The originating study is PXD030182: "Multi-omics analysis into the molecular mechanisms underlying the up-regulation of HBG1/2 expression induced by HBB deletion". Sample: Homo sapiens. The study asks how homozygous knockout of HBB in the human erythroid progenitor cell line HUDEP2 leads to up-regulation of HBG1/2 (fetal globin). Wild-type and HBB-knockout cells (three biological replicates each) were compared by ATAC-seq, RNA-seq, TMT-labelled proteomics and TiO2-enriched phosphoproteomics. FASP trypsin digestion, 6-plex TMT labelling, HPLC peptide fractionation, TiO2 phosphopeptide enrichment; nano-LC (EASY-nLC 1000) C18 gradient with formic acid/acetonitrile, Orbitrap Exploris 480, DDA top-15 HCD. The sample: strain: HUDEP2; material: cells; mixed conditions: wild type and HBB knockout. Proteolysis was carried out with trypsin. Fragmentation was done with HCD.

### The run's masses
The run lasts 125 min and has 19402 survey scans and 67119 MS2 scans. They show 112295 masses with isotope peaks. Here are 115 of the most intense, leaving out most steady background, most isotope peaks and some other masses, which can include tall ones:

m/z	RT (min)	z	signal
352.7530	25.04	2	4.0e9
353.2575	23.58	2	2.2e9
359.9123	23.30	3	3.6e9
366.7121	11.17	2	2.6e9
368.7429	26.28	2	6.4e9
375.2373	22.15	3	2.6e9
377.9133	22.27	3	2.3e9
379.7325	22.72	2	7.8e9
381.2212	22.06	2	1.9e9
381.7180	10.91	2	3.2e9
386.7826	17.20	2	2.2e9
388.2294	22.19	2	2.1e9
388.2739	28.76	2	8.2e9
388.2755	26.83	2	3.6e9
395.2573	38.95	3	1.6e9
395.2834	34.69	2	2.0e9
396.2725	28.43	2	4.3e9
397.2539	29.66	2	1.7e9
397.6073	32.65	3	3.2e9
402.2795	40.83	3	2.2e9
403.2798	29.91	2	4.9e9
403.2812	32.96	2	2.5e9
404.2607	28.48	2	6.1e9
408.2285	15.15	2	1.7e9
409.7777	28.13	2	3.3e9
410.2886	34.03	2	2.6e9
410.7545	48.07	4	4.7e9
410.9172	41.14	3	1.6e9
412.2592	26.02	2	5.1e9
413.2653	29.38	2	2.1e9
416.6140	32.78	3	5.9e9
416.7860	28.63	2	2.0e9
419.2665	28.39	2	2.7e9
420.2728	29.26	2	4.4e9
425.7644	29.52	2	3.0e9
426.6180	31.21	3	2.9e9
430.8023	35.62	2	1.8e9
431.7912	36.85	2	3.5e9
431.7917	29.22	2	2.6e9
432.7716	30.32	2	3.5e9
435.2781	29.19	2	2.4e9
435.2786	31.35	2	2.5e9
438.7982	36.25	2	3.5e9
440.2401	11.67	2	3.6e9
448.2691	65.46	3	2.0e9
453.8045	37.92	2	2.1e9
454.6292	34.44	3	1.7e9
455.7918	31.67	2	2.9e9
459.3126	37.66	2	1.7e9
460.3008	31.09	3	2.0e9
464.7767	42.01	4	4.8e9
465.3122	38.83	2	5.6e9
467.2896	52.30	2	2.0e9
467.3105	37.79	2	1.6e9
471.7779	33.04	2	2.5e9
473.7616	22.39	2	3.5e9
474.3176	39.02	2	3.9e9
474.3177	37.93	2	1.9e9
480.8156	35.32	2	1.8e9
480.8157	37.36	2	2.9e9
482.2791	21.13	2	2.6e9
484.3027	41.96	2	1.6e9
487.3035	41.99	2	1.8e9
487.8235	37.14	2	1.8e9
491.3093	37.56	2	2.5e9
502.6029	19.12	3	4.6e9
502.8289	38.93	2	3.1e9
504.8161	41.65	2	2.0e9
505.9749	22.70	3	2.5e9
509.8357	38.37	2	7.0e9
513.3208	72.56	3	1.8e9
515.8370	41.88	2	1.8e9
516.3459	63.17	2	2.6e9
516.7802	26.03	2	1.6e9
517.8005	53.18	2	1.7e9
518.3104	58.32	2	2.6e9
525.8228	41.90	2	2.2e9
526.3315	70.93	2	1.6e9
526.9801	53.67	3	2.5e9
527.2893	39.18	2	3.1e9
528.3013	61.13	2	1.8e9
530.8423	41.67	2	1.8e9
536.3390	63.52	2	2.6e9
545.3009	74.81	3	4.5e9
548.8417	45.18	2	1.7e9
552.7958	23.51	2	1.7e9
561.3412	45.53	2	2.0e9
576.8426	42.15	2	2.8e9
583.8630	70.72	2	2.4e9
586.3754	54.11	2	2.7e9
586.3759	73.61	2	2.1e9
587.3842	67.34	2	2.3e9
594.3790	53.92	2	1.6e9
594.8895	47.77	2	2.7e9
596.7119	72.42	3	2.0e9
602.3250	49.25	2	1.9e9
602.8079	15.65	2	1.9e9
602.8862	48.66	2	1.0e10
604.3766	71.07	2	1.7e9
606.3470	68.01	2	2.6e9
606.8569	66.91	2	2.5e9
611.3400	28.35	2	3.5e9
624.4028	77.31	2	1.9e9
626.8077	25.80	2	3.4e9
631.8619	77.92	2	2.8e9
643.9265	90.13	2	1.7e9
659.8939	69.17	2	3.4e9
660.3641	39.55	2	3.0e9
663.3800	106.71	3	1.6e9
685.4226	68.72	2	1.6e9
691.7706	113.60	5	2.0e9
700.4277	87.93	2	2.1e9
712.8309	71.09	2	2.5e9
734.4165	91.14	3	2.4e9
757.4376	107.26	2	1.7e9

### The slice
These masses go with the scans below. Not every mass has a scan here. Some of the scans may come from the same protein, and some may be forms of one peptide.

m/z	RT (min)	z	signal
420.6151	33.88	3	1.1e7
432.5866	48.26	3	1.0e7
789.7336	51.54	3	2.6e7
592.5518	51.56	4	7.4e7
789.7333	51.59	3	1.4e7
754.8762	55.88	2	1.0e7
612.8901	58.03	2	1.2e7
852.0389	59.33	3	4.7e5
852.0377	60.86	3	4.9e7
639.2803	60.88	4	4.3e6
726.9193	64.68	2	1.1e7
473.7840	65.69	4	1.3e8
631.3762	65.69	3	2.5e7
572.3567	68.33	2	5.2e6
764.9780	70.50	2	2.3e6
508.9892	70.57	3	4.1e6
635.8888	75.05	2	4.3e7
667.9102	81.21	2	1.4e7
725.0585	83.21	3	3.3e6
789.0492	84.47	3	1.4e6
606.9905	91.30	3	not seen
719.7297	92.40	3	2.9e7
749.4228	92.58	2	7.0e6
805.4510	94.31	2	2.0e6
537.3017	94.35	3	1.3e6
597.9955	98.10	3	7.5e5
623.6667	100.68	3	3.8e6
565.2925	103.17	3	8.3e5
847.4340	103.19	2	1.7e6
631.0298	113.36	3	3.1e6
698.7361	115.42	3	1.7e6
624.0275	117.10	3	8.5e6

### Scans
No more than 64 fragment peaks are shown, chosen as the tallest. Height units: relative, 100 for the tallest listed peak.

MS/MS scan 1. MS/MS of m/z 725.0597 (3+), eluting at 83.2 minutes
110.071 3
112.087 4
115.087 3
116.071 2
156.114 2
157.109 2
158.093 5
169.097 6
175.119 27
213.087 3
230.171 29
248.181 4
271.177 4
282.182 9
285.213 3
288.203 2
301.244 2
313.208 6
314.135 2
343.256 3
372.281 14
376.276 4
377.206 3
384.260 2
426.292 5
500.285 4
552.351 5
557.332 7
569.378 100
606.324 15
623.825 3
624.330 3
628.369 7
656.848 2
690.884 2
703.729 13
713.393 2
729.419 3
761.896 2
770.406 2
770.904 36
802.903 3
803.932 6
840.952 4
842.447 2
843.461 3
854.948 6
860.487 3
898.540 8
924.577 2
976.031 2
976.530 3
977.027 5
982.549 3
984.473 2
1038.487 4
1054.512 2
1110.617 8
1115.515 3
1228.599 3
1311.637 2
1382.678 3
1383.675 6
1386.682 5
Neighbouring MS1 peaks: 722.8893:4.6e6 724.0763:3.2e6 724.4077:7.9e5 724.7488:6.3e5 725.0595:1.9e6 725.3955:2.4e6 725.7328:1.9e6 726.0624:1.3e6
Putative peptide: (+229.16)-M(+15.99)IMATNRPDTLDPALLR (confidence 98%)
Protein: 26S proteasome regulatory subunit 10B (PSMC6, P62333)
Peak annotations:
y5	569.378
tag ion	230.171
y1	175.119
prec-CH4SO³⁺	703.729
internal PAL	282.182
y10	1110.617
y8	898.540
b4-CH4SO	628.369
b3-CH4SO	557.332
y5-NH3	552.351
b2-CH4SO	426.292
y1-NH3	158.093
y2-NH3	271.177
imm R-NH3	112.087
b12²⁺	802.903
b6-CH4SO	843.461
b5-CH4SO	729.419
b1	377.206
y2	288.203
y12²⁺	690.884
y15²⁺	842.447
y3-NH3	384.260
y1-H2O	157.109
internal PDT	314.135

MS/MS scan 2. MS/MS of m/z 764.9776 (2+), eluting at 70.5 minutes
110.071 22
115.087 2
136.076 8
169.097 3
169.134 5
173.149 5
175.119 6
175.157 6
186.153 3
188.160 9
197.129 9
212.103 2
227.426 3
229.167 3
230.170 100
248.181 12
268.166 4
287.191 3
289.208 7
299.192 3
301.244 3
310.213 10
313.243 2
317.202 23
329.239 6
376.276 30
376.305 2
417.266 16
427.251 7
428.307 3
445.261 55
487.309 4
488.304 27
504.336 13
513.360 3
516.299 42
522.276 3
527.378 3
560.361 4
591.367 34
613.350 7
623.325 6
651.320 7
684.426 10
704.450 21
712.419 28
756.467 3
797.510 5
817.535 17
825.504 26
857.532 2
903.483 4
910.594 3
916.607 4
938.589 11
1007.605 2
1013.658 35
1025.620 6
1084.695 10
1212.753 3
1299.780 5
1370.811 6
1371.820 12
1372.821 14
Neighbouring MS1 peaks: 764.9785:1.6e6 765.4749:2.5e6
Putative peptide: (+229.16)-SQAPVLLSQK(+229.16) (confidence 99%)
Protein: Probable ATP-dependent RNA helicase DDX60 (DDX60, Q8IY21)
Peak annotations:
tag ion	230.170
b2	445.261
b3	516.299
y7	1013.658
y3	591.367
y1	376.276
b5	712.419
a3	488.304
b6	825.504
b1	317.202
y4	704.450
y5	817.535
a2	417.266
y2	504.336
b7	938.589
a5	684.426
internal PVL	310.213
y8	1084.695
internal PV	197.129
b2-H2O	427.251
a1	289.208
b4	613.350
b8	1025.620
internal PV-CO	169.134
a6	797.510
y6	916.607
y2-NH3	487.309
internal APV	268.166
internal AP	169.097
a7	910.594
prec-NH3²⁺	756.467
y9	1212.753
b8-H2O	1007.605

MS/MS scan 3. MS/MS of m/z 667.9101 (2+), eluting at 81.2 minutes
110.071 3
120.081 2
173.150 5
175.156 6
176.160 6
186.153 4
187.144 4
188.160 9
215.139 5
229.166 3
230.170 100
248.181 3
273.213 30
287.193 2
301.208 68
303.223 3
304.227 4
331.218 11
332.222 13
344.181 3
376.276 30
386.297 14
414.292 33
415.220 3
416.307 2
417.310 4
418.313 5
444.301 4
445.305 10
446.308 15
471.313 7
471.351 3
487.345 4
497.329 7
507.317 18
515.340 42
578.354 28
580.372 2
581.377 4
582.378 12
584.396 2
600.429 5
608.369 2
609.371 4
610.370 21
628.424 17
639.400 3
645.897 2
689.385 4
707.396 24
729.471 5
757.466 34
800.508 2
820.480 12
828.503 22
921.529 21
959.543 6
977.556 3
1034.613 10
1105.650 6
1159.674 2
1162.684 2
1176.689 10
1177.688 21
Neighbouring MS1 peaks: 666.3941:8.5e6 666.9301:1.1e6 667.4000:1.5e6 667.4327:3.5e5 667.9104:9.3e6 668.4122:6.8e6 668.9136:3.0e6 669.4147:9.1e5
Putative peptide: (+229.16)-AITIEAMK(+229.16) (confidence 99%)
Protein: Importin subunit beta-1 (KPNB1, Q14974)
Peak annotations:
tag ion	230.170
b1	301.208
b3	515.340
b5	757.466
b2	414.292
a1	273.213
y1	376.276
y3	578.354
y4	707.396
b6	828.503
y6	921.529
y2	507.317
b4	628.424
a2	386.297
y5	820.480
y7	1034.613
b3-H2O	497.329
b7	959.543
a4	600.429
internal IT	215.139
a5	729.471
a3	487.345
y4-H2O	689.385
internal IT-CO	187.144
internal TIEA	415.220
internal TIE	344.181
a6	800.508

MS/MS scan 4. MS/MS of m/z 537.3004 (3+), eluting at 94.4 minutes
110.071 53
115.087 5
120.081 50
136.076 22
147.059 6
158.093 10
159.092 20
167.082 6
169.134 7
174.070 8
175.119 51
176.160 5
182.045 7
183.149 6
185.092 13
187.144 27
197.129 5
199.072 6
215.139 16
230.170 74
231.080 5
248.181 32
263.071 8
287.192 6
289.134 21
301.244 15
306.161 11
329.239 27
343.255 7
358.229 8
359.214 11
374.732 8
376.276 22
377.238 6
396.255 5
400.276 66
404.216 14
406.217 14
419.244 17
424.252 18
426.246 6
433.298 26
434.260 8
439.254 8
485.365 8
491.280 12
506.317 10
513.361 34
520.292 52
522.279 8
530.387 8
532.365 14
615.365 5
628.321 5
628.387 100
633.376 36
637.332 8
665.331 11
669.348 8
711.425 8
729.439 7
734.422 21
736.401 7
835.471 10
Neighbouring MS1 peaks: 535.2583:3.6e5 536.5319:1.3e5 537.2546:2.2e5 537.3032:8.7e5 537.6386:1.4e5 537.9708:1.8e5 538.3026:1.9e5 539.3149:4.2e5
Putative peptide: (+229.16)-VALDM(+15.99)TTLTIMR (confidence 99%)
Protein: 26S proteasome regulatory subunit 10B (PSMC6, P62333)
Peak annotations:
b4	628.387
tag ion	230.170
b2	400.276
y4	520.292
y1	175.119
y5	633.376
b3	513.361
internal TL-CO	187.144
b1	329.239
y2-NH3	289.134
y6	734.422
y3	419.244
internal TL	215.139
a1	301.244
y2	306.161
y1-NH3	158.093
y7	835.471
a3	485.365
b5-CH4SO	711.425
internal DM(+15.99)	263.071
internal TL-H2O	197.129
y5-H2O	615.365

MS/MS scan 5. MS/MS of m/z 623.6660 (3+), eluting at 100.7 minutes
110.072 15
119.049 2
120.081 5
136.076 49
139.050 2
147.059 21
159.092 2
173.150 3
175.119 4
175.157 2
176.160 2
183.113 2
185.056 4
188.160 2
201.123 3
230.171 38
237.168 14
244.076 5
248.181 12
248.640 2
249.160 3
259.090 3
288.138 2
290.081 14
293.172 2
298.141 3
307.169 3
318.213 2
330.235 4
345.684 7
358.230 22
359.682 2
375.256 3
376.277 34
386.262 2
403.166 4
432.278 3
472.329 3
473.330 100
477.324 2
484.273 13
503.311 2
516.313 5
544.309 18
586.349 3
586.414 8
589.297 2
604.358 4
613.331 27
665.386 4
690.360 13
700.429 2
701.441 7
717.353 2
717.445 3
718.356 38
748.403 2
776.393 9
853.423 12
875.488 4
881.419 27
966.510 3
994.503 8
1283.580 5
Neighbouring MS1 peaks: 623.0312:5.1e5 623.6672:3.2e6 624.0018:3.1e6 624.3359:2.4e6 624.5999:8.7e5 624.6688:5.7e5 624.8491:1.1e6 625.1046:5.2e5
Putative peptide: [+229.1629]-QWC[+71.0371]YLC[+71.0371]DLPK[+229.1629] (confidence 90%)
Protein: Interferon regulatory factor 2-binding protein 1 (IRF2BP1, Q8IU81)
Peak annotations:
y2	473.330
imm Y	136.076
tag ion	230.171
b3	718.356
y1	376.277
b4	881.419
b1	358.230
b2	544.309
y2²⁺	237.168
internal C[+71.0371]D	290.081
a3	690.360
a4	853.423
y3	586.414
b5	994.503
y4	701.441
a2	516.313
b7	1283.580
y5	875.488
internal LC[+71.0371]D	403.166
a1	330.235
a5	966.510
imm W	159.092
internal LC[+71.0371]	288.138

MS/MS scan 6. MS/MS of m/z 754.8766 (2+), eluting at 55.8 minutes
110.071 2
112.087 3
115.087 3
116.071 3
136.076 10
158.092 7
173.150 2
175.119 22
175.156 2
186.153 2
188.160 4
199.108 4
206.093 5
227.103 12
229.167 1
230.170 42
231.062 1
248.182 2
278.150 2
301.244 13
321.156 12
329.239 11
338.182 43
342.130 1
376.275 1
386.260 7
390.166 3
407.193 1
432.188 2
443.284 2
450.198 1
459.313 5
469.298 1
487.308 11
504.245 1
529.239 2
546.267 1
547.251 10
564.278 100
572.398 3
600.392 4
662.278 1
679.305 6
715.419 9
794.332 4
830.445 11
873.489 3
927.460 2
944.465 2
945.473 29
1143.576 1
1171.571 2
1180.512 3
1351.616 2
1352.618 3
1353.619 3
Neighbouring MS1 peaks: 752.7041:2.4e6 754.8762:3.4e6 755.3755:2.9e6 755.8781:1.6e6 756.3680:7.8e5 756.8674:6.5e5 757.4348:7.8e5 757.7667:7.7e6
Putative peptide: (+229.16)-VGTIDDDPEYR (confidence 99%)
Protein: Regulator of nonsense transcripts 3B (UPF3B, Q9BZI7)
Peak annotations:
y4	564.278
y2	338.182
tag ion	230.170
b7	945.473
y1	175.119
a1	301.244
internal PE	227.103
y2-NH3	321.156
b1	329.239
b3	487.308
b6	830.445
y4-NH3	547.251
imm Y	136.076
b5	715.419
y1-NH3	158.092
b2	386.260
y5	679.305
a3	459.313
internal PE-CO	199.108
b4	600.392
y6	794.332
internal PEY	390.166
y10	1180.512
imm R-NH3	112.087
a4	572.398
b9	1171.571
b7-H2O	927.460
y4-H2O	546.267
b3-H2O	469.298
a9	1143.576
internal DPE	342.130
y5-NH3	662.278
internal DD	231.062
y3-NH3	450.198

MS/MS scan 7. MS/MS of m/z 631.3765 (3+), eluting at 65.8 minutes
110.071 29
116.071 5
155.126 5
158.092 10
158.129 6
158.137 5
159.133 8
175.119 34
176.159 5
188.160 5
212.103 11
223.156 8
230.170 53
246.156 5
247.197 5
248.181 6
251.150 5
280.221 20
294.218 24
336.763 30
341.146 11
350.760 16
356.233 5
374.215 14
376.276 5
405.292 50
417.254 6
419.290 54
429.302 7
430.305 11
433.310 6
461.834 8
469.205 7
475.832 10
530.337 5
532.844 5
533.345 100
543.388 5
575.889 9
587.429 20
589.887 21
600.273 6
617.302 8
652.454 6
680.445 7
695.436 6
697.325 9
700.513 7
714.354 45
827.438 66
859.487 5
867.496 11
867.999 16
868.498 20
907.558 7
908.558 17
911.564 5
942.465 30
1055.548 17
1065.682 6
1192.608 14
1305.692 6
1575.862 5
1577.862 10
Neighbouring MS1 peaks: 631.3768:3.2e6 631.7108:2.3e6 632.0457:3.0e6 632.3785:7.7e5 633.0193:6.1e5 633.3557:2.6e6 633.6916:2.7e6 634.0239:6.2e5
Putative peptide: (+229.16)-K(+229.16)IHIDLPNEQAR (confidence 99%)
Protein: 26S proteasome regulatory subunit 10B (PSMC6, P62333)
Peak annotations:
b5²⁺	533.345
y7	827.438
b3²⁺	419.290
tag ion	230.170
y6	714.354
y1	175.119
y8	942.465
imm H	110.071
b1²⁺	294.218
b6²⁺	589.887
b1	587.429
y9	1055.548
b2²⁺	350.760
y10	1192.608
y3	374.215
internal PN	212.103
internal PNE	341.146
b4²⁺	475.832
y1-NH3	158.092
y6-NH3	697.325
y5	617.302
internal IH-CO	223.156
b2	700.513
internal PNEQ	469.205
y5-NH3	600.273
b5	1065.682
b8²⁺	695.436
y11	1305.692
y2	246.156
internal IH	251.150

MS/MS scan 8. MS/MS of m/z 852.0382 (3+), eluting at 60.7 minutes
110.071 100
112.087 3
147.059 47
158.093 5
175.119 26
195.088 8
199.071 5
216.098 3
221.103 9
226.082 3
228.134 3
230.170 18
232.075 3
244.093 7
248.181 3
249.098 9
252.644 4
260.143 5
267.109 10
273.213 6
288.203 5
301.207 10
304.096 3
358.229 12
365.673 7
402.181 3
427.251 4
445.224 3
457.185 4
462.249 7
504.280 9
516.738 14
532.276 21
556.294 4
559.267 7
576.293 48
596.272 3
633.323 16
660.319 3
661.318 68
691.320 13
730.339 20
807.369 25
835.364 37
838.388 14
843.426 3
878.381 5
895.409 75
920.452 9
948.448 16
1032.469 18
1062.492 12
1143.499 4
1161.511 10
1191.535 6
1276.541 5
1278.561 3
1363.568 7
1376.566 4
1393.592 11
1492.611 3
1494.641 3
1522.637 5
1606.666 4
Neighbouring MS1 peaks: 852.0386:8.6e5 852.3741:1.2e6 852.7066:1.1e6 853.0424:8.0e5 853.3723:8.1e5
Putative peptide: [+229.1629]-AGC[+71.0371]EC[+71.0371]LNESDEHGFDNC[+71.0371]LR (confidence 90%)
Protein: Thioredoxin-like protein 1 (TXNL1, O43396)
Peak annotations:
imm H	110.071
y7	895.409
b4	661.318
y4	576.293
b5	835.364
y1	175.119
a5	807.369
b3	532.276
y8	1032.469
tag ion	230.170
a4	633.323
b6	948.448
y6	838.388
y8²⁺	516.738
y5	691.320
b7	1062.492
b2	358.229
b10	1393.592
b1	301.207
internal EH	267.109
y9	1161.511
a6	920.452
a3	504.280
internal EH-H2O	249.098
internal HG	195.088
internal NE	244.093
y3	462.249
y11	1363.568
y4-NH3	559.267
b8	1191.535
a1	273.213
y10	1276.541
y7-NH3	878.381
b11	1522.637
y1-NH3	158.093
y2	288.203
y9-H2O	1143.499
y13	1606.666
b10-NH3	1376.566
internal HGFD	457.185
internal NE-H2O	226.082
y12	1492.611
y3-NH3	445.224
internal C[+71.0371]E	304.096
internal LN	228.134
imm R-NH3	112.087
internal C[+71.0371]LN	402.181
a11	1494.641
b9	1278.561
internal GC[+71.0371]	232.075
internal NE-CO	216.098

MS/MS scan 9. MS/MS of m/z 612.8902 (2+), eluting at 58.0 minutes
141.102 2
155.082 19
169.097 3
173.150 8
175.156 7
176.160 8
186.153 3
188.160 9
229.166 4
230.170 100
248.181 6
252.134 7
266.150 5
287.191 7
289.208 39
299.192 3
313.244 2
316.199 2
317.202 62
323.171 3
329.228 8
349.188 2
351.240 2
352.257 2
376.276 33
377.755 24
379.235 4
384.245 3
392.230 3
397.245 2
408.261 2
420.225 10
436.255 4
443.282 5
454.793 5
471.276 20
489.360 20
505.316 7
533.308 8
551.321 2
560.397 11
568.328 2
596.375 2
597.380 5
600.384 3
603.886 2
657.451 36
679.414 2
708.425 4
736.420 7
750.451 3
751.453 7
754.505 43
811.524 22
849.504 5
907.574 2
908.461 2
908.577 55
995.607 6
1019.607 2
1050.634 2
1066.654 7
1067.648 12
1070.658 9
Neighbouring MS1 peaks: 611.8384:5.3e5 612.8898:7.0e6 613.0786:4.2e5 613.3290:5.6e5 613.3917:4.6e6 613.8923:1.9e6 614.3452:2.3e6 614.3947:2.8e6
Putative peptide: (+229.16)-SPGPPALK(+229.16) (confidence 99%)
Protein: Interferon regulatory factor 2-binding protein 1 (IRF2BP1, Q8IU81)
Peak annotations:
tag ion	230.170
b1	317.202
y7	908.577
y5	754.505
a1	289.208
y4	657.451
y1	376.276
y5²⁺	377.755
y6	811.524
b3	471.276
y2	489.360
internal PG	155.082
y3	560.397
internal PGPPA	420.225
internal PGPPAL	533.308
y4²⁺	329.228
b6	736.420
internal PGP	252.134
b7	849.504
y7²⁺	454.793
internal PPA	266.150
a3	443.282
internal PPAL	379.235
a6	708.425
internal PA	169.097
internal GPPA	323.171
internal PGPP	349.188
prec-H2O²⁺	603.886
b4	568.328
internal PA-CO	141.102

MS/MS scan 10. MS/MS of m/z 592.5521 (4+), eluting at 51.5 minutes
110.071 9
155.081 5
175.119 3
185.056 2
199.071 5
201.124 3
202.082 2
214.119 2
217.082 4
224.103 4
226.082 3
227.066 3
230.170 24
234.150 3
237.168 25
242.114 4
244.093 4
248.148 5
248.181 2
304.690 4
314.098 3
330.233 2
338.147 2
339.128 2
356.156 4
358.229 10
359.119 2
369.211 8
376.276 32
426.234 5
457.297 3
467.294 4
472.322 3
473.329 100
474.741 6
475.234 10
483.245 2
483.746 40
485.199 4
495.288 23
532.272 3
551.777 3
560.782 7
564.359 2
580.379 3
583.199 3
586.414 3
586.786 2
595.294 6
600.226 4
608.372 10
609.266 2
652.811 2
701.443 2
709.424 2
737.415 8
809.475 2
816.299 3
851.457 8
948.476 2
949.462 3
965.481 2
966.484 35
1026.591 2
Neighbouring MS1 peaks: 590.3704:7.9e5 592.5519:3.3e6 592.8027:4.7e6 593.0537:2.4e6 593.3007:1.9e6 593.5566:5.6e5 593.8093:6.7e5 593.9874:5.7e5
Putative peptide: (+229.16)-QHLENDPGSNEDTDIPK(+229.16) (confidence 99%)
Protein: Thioredoxin-like protein 1 (TXNL1, O43396)
Peak annotations:
y2	473.329
b6²⁺	483.746
b6	966.484
y1	376.276
y2²⁺	237.168
tag ion	230.170
b2	495.288
b1	358.229
b3	608.372
b6-NH3²⁺	475.234
imm H	110.071
b4	737.415
b4²⁺	369.211
b5	851.457
b8²⁺	560.782
b6-H2O²⁺	474.741
b9-H2O²⁺	595.294
b5²⁺	426.234
internal DT-H2O	199.071
internal PG	155.081
b2²⁺	248.148
internal PGSNED	600.226
internal PGS	242.114
a2	467.294
b3²⁺	304.690
internal PGSNE	485.199
internal PGS-H2O	224.103
internal PGSN	356.156
internal EN	244.093
internal DT	217.082
b8-H2O²⁺	551.777
b7²⁺	532.272
b6-NH3	949.462
y3	586.414
internal EN-H2O	226.082
a3	580.379
internal SN	202.082
y4	701.443
b6-H2O	948.476
a1	330.233
a4	709.424
internal END	359.119
b10-NH3²⁺	652.811

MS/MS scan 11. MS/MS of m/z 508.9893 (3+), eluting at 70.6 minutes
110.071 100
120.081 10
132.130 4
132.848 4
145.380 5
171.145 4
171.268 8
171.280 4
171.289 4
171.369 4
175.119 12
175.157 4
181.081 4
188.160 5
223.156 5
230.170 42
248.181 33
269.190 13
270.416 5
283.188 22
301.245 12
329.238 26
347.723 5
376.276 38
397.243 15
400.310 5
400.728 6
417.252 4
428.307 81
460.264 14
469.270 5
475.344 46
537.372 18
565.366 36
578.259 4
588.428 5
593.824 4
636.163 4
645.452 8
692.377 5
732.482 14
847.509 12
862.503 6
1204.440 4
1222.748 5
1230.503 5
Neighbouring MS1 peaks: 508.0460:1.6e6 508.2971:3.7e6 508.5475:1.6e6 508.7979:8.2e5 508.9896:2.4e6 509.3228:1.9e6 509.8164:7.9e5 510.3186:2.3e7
Putative peptide: (+229.16)-VVHIDSGIVK(+229.16) (confidence 99%)
Protein: Heat shock factor protein 2 (HSF2, Q03933)
Peak annotations:
imm H	110.071
b2	428.307
y2	475.344
tag ion	230.170
y1	376.276
b3	565.366
b1	329.238
b3²⁺	283.188
a3	537.372
b5²⁺	397.243
b7-H2O²⁺	460.264
y5	732.482
y6	847.509
a1	301.245
y4	645.452
b6-H2O	862.503
b7²⁺	469.270
a2	400.310
y3	588.428

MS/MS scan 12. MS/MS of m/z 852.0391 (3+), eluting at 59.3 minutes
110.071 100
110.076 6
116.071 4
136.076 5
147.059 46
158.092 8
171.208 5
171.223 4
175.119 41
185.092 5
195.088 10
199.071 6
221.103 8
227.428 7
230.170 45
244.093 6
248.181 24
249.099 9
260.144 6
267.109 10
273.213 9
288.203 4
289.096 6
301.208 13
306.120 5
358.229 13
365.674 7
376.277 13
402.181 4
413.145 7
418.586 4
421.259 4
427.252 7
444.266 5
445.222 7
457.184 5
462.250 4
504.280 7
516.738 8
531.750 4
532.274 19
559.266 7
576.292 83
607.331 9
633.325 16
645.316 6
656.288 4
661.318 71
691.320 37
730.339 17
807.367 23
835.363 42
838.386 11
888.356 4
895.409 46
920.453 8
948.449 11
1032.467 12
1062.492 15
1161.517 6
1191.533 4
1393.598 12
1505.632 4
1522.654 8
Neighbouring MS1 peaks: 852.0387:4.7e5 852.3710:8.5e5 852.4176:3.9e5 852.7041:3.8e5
The same precursor as scan 8. Recurring here: scan 8's y3, y4, y5, y6, y7, y8, y8²⁺ and y9.
Putative peptide: [+229.1629]-AGC[+71.0371]EC[+71.0371]LNESDEHGFDNC[+71.0371]LR (confidence 90%)
Protein: Thioredoxin-like protein 1 (TXNL1, O43396)
Peak annotations:
imm H	110.071
y4	576.292
b4	661.318
y7	895.409
tag ion	230.170
b5	835.363
y1	175.119
y5	691.320
a5	807.367
b3	532.274
a4	633.325
b7	1062.492
b1	301.208
b2	358.229
b10	1393.598
y8	1032.467
y6	838.386
b6	948.449
internal EH	267.109
internal HG	195.088
a1	273.213
internal EH-H2O	249.099
a6	920.453
y8²⁺	516.738
y1-NH3	158.092
y3-NH3	445.222
a3	504.280
y4-NH3	559.266
y9	1161.517
internal NE	244.093
internal NC[+71.0371]	289.096
internal HGFD	457.184
y2	288.203
y3	462.250
b8	1191.533
internal C[+71.0371]LN	402.181

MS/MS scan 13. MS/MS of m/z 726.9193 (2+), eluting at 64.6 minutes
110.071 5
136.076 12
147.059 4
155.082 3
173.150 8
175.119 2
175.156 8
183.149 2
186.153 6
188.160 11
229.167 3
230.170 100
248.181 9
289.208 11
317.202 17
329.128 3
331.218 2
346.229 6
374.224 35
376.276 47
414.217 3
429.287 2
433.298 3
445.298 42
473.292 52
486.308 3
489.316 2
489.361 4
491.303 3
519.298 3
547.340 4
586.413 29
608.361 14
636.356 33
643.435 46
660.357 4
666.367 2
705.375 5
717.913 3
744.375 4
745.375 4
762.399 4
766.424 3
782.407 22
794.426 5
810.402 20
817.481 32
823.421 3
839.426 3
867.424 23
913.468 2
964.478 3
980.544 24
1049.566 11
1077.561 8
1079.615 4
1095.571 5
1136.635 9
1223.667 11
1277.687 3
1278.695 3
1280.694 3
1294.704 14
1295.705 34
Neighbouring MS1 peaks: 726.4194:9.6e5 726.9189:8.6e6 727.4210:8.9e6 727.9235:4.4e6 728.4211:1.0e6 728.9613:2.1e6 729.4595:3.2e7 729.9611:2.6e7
Putative peptide: [+229.1629]-SGVYC[+71.0371]GPLK[+229.1629] (confidence 90%)
Protein: ATP-dependent RNA helicase SUPV3L1, mitochondrial (SUPV3L1, Q8IYB8)
Peak annotations:
tag ion	230.170
b3	473.292
y1	376.276
y4	643.435
a3	445.298
b2	374.224
b4	636.356
y5	817.481
y3	586.413
y6	980.544
b6	867.424
a5	782.407
b5	810.402
b1	317.202
a4	608.361
imm Y	136.076
a8	1049.566
a1	289.208
y8	1136.635
b8	1077.561
a2	346.229
y2	489.361
y7	1079.615
internal C[+71.0371]GP	329.128
internal GP	155.082
b7	964.478
prec-H2O²⁺	717.913
a6	839.426

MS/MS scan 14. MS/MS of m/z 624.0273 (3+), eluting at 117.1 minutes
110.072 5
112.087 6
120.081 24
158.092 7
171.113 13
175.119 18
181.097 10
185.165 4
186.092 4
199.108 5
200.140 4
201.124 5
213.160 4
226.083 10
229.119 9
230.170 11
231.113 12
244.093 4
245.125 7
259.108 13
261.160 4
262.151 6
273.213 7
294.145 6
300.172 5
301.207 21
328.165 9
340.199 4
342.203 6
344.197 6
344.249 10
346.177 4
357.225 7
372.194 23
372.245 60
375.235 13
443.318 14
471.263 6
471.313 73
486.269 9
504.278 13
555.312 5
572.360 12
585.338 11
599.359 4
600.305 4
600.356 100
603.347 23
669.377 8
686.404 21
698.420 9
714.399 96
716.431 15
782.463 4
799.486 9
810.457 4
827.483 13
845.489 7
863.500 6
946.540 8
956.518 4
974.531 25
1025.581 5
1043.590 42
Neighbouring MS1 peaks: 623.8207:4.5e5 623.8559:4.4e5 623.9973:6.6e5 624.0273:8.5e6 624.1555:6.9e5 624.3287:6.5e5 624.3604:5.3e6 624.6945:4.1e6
Putative peptide: (+229.16)-AAVENLPT(-18.01)FLVELSR (confidence 90%)
Protein: Importin subunit beta-1 (KPNB1, Q14974)
Peak annotations:
b4	600.356
b5	714.399
b3	471.313
b2	372.245
y9	1043.590
imm F	120.081
y5	603.347
a5	686.404
b1	301.207
y1	175.119
y6	716.431
a3	443.318
internal AV	171.113
y3	375.235
y4	504.278
b6	827.483
internal T(-18.01)F	231.113
a4	572.360
y5-H2O	585.338
tag ion	230.170
internal PT(-18.01)	181.097
a2	344.249
internal EN-H2O	226.083
internal VE	229.119
y4-H2O	486.269
internal PT(-18.01)F	328.165
a6	799.486
y6-H2O	698.420
y8	946.540
y3-H2O	357.225
y7-H2O	845.489
a1	273.213
y2-NH3	245.125
y1-NH3	158.092
internal LVE	342.203
y7	863.500
imm R-NH3	112.087
y2	262.151
internal T(-18.01)FL	344.197
y9-H2O	1025.581
internal LS	201.124
b6-NH3	810.457
internal LV-CO	185.165
internal FL	261.160
internal LV	213.160
internal EN	244.093

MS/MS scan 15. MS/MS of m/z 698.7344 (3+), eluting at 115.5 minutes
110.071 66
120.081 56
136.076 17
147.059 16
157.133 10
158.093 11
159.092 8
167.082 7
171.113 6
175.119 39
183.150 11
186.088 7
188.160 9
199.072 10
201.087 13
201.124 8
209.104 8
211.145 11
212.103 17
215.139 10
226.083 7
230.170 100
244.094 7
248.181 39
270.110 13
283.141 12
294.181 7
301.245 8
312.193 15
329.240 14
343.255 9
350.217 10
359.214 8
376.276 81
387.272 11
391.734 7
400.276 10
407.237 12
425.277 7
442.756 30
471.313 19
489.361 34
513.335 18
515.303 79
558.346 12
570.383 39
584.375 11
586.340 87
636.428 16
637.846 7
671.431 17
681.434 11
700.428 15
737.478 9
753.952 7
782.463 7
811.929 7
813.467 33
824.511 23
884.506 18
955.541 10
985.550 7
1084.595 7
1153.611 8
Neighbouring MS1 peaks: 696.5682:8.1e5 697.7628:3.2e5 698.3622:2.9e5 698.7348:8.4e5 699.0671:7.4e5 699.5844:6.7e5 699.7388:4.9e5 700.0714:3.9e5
Putative peptide: (+229.16)-LGAVENAAESVSTFLK(+229.16) (confidence 99%)
Protein: Probable ATP-dependent RNA helicase DDX60 (DDX60, Q8IY21)
Peak annotations:
tag ion	230.170
y1	376.276
imm F	120.081
b4	570.383
y2	489.361
b6	813.467
y5	824.511
b3	471.313
b7	884.506
y3	636.428
b2	400.276
b8	955.541
y4	737.478
b1	343.255
b10-H2O	1153.611

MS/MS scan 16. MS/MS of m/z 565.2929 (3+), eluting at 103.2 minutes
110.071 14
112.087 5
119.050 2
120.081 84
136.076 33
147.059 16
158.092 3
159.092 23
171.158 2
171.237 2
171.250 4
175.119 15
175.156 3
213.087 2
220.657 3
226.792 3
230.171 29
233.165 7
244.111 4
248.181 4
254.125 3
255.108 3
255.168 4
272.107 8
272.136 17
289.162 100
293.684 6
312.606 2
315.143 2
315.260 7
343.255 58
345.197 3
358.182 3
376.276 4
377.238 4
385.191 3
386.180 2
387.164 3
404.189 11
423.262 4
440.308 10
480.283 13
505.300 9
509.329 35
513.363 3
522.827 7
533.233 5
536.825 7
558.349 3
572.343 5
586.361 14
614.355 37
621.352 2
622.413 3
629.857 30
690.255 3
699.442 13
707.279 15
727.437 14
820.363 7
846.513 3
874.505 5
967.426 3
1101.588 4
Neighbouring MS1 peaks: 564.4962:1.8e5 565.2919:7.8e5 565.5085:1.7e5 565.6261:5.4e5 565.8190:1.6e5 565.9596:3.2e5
Putative peptide: [+229.1629]-LPC[+71.0371]IFIC[+71.0371]EN[+0.9840]NR (confidence 90%)
Protein: Pyruvate dehydrogenase E1 component subunit alpha, somatic form, mitochondrial (PDHA1, P08559)
Peak annotations:
y2	289.162
imm F	120.081
b1	343.255
b3	614.355
tag ion	230.171
y2-NH3	272.136
y5	707.279
y1	175.119
b4	727.437
a3	586.361
a4	699.442
y3	404.189
b2	440.308
internal PC[+71.0371]	272.107
y6	820.363
a1	315.260
y4	533.233
b5	874.505
imm R-NH3	112.087
internal PC[+71.0371]-CO	244.111
y7	967.426
y3-NH3	387.164
internal PC[+71.0371]I	385.191
y5-NH3	690.255
a5	846.513
y1-NH3	158.092
y3-H2O	386.180

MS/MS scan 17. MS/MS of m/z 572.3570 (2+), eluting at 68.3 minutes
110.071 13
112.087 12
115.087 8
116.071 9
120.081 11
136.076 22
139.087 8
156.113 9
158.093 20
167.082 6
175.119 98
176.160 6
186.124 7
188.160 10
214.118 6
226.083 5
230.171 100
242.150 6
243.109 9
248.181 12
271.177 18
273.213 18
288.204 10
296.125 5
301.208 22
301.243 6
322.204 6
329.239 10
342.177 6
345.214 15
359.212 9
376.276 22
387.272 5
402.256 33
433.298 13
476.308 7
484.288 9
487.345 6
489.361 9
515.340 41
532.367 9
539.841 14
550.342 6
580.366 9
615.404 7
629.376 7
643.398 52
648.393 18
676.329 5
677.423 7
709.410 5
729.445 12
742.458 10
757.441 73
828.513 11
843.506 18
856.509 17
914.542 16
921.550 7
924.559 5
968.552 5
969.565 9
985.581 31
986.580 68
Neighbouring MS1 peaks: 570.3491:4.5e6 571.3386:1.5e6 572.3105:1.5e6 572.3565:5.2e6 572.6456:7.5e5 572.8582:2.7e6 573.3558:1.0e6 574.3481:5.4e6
Putative peptide: (+229.16)-ATLQNVLR (confidence 99%)
Protein: Importin subunit beta-1 (KPNB1, Q14974)
Peak annotations:
tag ion	230.171
y1	175.119
b5	757.441
b4	643.398
b3	515.340
b2	402.256
b1	301.208
y1-NH3	158.093
y2-NH3	271.177
y7	843.506
a1	273.213
b6	856.509
imm R-NH3	112.087
a5	729.445
a6	828.513
y6	742.458
y2	288.204
internal QN	243.109
y4-NH3	484.288
internal NV-CO	186.124
y5	629.376
a4	615.404
internal QNV	342.177
a3	487.345
internal NV	214.118
internal LQ	242.150
y3	387.272

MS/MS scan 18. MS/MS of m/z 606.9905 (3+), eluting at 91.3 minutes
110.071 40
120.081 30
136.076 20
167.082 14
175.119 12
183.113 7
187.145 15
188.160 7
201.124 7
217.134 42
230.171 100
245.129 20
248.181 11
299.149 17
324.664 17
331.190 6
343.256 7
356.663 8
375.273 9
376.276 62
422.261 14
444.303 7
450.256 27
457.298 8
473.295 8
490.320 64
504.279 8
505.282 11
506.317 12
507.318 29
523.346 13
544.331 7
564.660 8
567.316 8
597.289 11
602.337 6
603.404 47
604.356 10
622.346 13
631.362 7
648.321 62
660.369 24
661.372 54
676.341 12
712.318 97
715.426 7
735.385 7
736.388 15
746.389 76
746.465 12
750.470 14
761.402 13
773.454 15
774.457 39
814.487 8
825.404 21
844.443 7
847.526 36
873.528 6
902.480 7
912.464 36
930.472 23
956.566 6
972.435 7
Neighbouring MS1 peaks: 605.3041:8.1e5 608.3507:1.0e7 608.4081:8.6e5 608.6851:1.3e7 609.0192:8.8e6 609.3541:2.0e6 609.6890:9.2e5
Putative peptide: (+229.16)-GYM(+15.99)DLM(+15.99)PFINK(+229.16) (confidence 99%)
Protein: Thioredoxin-like protein 1 (TXNL1, O43396)
Peak annotations:
tag ion	230.171
b4	712.318
y2	490.320
b4-CH4SO	648.321
y1	376.276
y3	603.404
y5	847.526
imm F	120.081
b2	450.256
b5	825.404
imm Y	136.076
y4	750.470
a2	422.261
b5-CH4SO	761.402
b3	597.289
y2-NH3	473.295
b6	972.435

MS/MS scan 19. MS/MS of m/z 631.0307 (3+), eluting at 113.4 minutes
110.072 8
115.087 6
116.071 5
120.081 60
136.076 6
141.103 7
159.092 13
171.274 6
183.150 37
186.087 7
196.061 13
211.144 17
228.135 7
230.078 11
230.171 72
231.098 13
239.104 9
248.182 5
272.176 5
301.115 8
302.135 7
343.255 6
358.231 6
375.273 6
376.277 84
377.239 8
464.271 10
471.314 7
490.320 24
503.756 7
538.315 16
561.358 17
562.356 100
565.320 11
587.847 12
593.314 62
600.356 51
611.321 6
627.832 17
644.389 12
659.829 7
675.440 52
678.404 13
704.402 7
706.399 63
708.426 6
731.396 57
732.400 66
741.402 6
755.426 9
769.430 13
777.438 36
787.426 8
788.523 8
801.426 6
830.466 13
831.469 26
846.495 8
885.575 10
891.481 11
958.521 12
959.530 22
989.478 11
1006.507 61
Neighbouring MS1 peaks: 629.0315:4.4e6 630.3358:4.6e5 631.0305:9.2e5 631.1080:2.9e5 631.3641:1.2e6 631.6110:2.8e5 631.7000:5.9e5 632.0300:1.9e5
Putative peptide: (+229.16)-FSELANDPILWK(+229.16) (confidence 99%)
Protein: F-box only protein 11 (FBXO11, Q86XK2)
Peak annotations:
y2	562.356
y1	376.277
tag ion	230.171
b4	706.399
b3	593.314
b7	1006.507
imm F	120.081
y3	675.440
internal PI-CO	183.150
b5	777.438
internal PI	211.144
a4	678.404
imm W	159.092
b6	891.481
internal ND	230.078
b7-NH3	989.478
a3	565.320
b2	464.271
y5	885.575
internal AND	301.115
y4	788.523
b1	377.239
internal AN	186.087

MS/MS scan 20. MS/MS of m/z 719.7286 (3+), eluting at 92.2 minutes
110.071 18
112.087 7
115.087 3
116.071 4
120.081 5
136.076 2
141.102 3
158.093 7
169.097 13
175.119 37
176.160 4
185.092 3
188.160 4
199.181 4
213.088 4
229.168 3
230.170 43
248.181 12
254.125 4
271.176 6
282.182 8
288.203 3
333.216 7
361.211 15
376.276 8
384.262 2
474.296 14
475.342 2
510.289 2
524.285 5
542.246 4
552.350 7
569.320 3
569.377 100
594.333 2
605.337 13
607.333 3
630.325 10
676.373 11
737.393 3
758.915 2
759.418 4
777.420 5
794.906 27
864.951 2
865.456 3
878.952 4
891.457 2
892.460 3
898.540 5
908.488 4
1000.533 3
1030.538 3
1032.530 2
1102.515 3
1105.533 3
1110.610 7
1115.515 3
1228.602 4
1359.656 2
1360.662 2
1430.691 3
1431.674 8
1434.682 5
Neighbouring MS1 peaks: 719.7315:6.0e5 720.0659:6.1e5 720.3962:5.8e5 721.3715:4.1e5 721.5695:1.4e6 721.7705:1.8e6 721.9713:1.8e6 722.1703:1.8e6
Against scan 1, the neutral mass is about 15.99 Da lighter. Shared peaks include that scan's y1, y2, y5, y8 and y10. Shifted by that mass, divided by the ion's charge: that scan's b1 to 361.211, b12²⁺ to 794.906.
Putative peptide: (+229.16)-MIMATNRPDTLDPALLR (confidence 99%)
Protein: 26S proteasome regulatory subunit 10B (PSMC6, P62333)
Peak annotations:
y5	569.377
tag ion	230.170
y1	175.119
b12²⁺	794.906
b1	361.211
b2	474.296
b3	605.337
internal PA	169.097
b4	676.373
b9²⁺	630.325
internal PAL	282.182
a1	333.216
y1-NH3	158.093
y5-NH3	552.350
imm R-NH3	112.087
y10	1110.610
y2-NH3	271.176
y8	898.540
b7²⁺	524.285
b5	777.420
b14²⁺	878.952
internal PD	213.088
internal PDTLD	542.246
b7-NH3	1030.538
internal PD-CO	185.092
b11²⁺	737.393
y2	288.203
b6 M+1	892.460
internal PA-CO	141.102
b6	891.457
y3-NH3	384.262

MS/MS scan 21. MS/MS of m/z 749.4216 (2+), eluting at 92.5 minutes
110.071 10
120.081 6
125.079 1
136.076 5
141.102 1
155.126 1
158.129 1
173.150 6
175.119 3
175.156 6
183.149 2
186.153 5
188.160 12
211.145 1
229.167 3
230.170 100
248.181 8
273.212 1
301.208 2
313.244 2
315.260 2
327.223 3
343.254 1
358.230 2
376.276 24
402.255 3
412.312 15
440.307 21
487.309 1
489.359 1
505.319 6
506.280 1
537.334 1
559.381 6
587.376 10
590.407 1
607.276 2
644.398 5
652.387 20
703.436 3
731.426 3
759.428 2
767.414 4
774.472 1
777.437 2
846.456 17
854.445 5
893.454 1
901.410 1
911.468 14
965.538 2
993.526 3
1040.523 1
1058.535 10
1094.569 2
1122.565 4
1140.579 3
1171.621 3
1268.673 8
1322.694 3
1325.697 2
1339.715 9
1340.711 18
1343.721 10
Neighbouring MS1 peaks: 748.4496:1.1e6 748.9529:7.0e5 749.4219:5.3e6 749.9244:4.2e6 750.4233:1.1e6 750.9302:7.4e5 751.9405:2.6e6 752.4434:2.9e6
Putative peptide: (+229.16)-PLFGSDFEK(+229.16) (confidence 99%)
Protein: Interferon regulatory factor 2-binding protein 1 (IRF2BP1, Q8IU81)
Peak annotations:
tag ion	230.170
y1	376.276
b2	440.307
y3	652.387
b6	846.456
a2	412.312
y6	911.468
b3	587.376
y7	1058.535
y2	505.319
a3	559.381
imm F	120.081
y5	854.445
b4	644.398
b8	1122.565
y4	767.414
y8	1171.621
b5	731.426
b7	993.526
a5	703.436
b1	327.223
a8	1094.569
y2-H2O	487.309
y6-H2O	893.454
y7-H2O	1040.523

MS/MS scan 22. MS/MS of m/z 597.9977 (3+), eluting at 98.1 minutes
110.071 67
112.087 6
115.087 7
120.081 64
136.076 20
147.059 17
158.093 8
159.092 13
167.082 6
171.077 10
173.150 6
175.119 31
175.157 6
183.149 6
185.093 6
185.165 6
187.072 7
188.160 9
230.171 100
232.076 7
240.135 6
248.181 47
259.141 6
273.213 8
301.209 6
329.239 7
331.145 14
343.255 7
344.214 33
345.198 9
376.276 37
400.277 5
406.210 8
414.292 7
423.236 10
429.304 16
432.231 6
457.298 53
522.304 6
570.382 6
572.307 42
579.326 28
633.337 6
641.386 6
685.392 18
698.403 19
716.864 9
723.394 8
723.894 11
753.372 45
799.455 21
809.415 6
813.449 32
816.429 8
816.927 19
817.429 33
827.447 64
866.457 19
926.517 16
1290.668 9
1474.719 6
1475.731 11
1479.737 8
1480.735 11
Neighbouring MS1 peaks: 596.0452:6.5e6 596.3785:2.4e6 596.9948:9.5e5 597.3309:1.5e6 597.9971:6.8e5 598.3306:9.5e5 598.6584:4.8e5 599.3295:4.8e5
Putative peptide: [+229.1629]-NLPSGEVLC[+71.0371]GVFTR (confidence 90%)
Protein: Probable ATP-dependent RNA helicase DDX60 (DDX60, Q8IY21)
Peak annotations:
tag ion	230.171
imm F	120.081
b6	827.447
b2	457.298
y6	753.372
b1	344.214
y1	175.119
y5	579.326
a6	799.455
y7	866.457
b5	698.403
b7	926.517
a2	429.304
internal C[+71.0371]GV	331.145
y3	423.236
y3-NH3	406.210
y1-NH3	158.093
b4	641.386
imm R-NH3	112.087
y2-NH3	259.141
y4	522.304

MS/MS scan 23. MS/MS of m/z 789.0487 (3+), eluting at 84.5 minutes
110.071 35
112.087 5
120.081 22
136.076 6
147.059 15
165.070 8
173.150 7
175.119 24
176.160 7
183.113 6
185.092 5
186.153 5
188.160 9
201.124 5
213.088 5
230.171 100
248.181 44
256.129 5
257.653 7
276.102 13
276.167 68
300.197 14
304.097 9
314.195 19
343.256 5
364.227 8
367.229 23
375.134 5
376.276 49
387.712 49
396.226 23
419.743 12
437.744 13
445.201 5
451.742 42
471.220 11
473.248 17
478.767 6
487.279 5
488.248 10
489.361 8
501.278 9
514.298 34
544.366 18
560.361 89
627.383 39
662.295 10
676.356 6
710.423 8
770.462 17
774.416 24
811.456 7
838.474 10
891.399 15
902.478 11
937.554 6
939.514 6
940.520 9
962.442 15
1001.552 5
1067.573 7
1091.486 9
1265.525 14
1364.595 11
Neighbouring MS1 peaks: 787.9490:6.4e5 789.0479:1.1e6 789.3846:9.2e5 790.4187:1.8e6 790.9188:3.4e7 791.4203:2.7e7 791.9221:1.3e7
Putative peptide: [+229.1629]-HFIM[+15.9949]QVVC[+71.0371]EATQC[+71.0371]PDTR (confidence 90%)
Protein: Importin subunit beta-1 (KPNB1, Q14974)
Peak annotations:
tag ion	230.171
y2	276.167
b4²⁺	387.712
b5²⁺	451.742
b3	627.383
imm H	110.071
b2	514.298
b4	774.416
y1	175.119
b1	367.229
imm F	120.081
b3²⁺	314.195
y7	891.399
y8	962.442
y10	1265.525
internal M[+15.9949]Q	276.102
y4-NH3	471.220
b5	902.478
y11	1364.595
b5-CH4SO	838.474
y5	662.295
y4	488.248
internal C[+71.0371]E	304.097
b6²⁺	501.278
y9	1091.486
b4-CH4SO	710.423
b2²⁺	257.653
imm R-NH3	112.087
internal PD-CO	185.092
internal C[+71.0371]EA	375.134
internal PD	213.088
b6	1001.552

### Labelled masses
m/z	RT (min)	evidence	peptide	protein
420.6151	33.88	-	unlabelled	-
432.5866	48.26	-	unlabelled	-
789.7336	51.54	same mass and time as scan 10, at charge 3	(+229.16)-QHLENDPGSNEDTDIPK(+229.16)	TXNL1
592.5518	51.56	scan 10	(+229.16)-QHLENDPGSNEDTDIPK(+229.16)	TXNL1
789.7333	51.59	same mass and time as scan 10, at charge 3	(+229.16)-QHLENDPGSNEDTDIPK(+229.16)	TXNL1
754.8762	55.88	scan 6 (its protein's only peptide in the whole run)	(+229.16)-VGTIDDDPEYR	UPF3B (rests on one peptide)
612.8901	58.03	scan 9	(+229.16)-SPGPPALK(+229.16)	IRF2BP1
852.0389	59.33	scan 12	[+229.1629]-AGC[+71.0371]EC[+71.0371]LNESDEHGFDNC[+71.0371]LR	TXNL1
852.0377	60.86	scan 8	[+229.1629]-AGC[+71.0371]EC[+71.0371]LNESDEHGFDNC[+71.0371]LR	TXNL1
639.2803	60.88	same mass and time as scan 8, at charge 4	[+229.1629]-AGC[+71.0371]EC[+71.0371]LNESDEHGFDNC[+71.0371]LR	TXNL1
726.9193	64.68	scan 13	[+229.1629]-SGVYC[+71.0371]GPLK[+229.1629]	SUPV3L1
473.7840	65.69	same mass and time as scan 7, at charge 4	(+229.16)-K(+229.16)IHIDLPNEQAR	PSMC6
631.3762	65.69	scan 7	(+229.16)-K(+229.16)IHIDLPNEQAR	PSMC6
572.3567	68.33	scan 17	(+229.16)-ATLQNVLR	KPNB1
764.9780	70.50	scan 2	(+229.16)-SQAPVLLSQK(+229.16)	DDX60
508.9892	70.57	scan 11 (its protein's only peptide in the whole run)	(+229.16)-VVHIDSGIVK(+229.16)	HSF2 (rests on one peptide)
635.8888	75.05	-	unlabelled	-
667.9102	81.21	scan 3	(+229.16)-AITIEAMK(+229.16)	KPNB1
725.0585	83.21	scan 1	(+229.16)-M(+15.99)IMATNRPDTLDPALLR	PSMC6
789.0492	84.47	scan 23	[+229.1629]-HFIM[+15.9949]QVVC[+71.0371]EATQC[+71.0371]PDTR	KPNB1
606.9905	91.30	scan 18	(+229.16)-GYM(+15.99)DLM(+15.99)PFINK(+229.16)	TXNL1
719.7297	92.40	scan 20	(+229.16)-MIMATNRPDTLDPALLR	PSMC6
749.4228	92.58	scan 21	(+229.16)-PLFGSDFEK(+229.16)	IRF2BP1
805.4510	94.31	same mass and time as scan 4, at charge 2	(+229.16)-VALDM(+15.99)TTLTIMR	PSMC6
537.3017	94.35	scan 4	(+229.16)-VALDM(+15.99)TTLTIMR	PSMC6
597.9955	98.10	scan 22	[+229.1629]-NLPSGEVLC[+71.0371]GVFTR	DDX60
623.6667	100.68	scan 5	[+229.1629]-QWC[+71.0371]YLC[+71.0371]DLPK[+229.1629]	IRF2BP1
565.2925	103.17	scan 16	[+229.1629]-LPC[+71.0371]IFIC[+71.0371]EN[+0.9840]NR	PDHA1
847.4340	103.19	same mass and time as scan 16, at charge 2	[+229.1629]-LPC[+71.0371]IFIC[+71.0371]EN[+0.9840]NR	PDHA1
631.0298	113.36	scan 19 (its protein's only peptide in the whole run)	(+229.16)-FSELANDPILWK(+229.16)	FBXO11 (rests on one peptide)
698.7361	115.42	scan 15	(+229.16)-LGAVENAAESVSTFLK(+229.16)	DDX60
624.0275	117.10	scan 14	(+229.16)-AAVENLPT(-18.01)FLVELSR	KPNB1

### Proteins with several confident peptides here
- Scans 1, 4, 7 and 20: 3 peptides of 26S proteasome regulatory subunit 10B (PSMC6, P62333). These scans cover residues 98-109, 275-291 and 298-309 of its 389 residues.
- Scans 2, 15 and 22: 3 peptides of Probable ATP-dependent RNA helicase DDX60 (DDX60, Q8IY21). These scans cover residues 835-848, 1136-1151 and 1619-1628 of its 1712 residues.
- Scans 3, 14, 17 and 23: 4 peptides of Importin subunit beta-1 (KPNB1, Q14974). These scans cover residues 28-42, 216-232, 262-269 and 586-593 of its 876 residues.
- Scans 5, 9 and 21: 3 peptides of Interferon regulatory factor 2-binding protein 1 (IRF2BP1, Q8IU81). These scans cover residues 10-19, 66-73 and 190-198 of its 584 residues.
- Scans 8, 10, 12 and 18: 3 peptides of Thioredoxin-like protein 1 (TXNL1, O43396). These scans cover residues 105-151 of its 289 residues.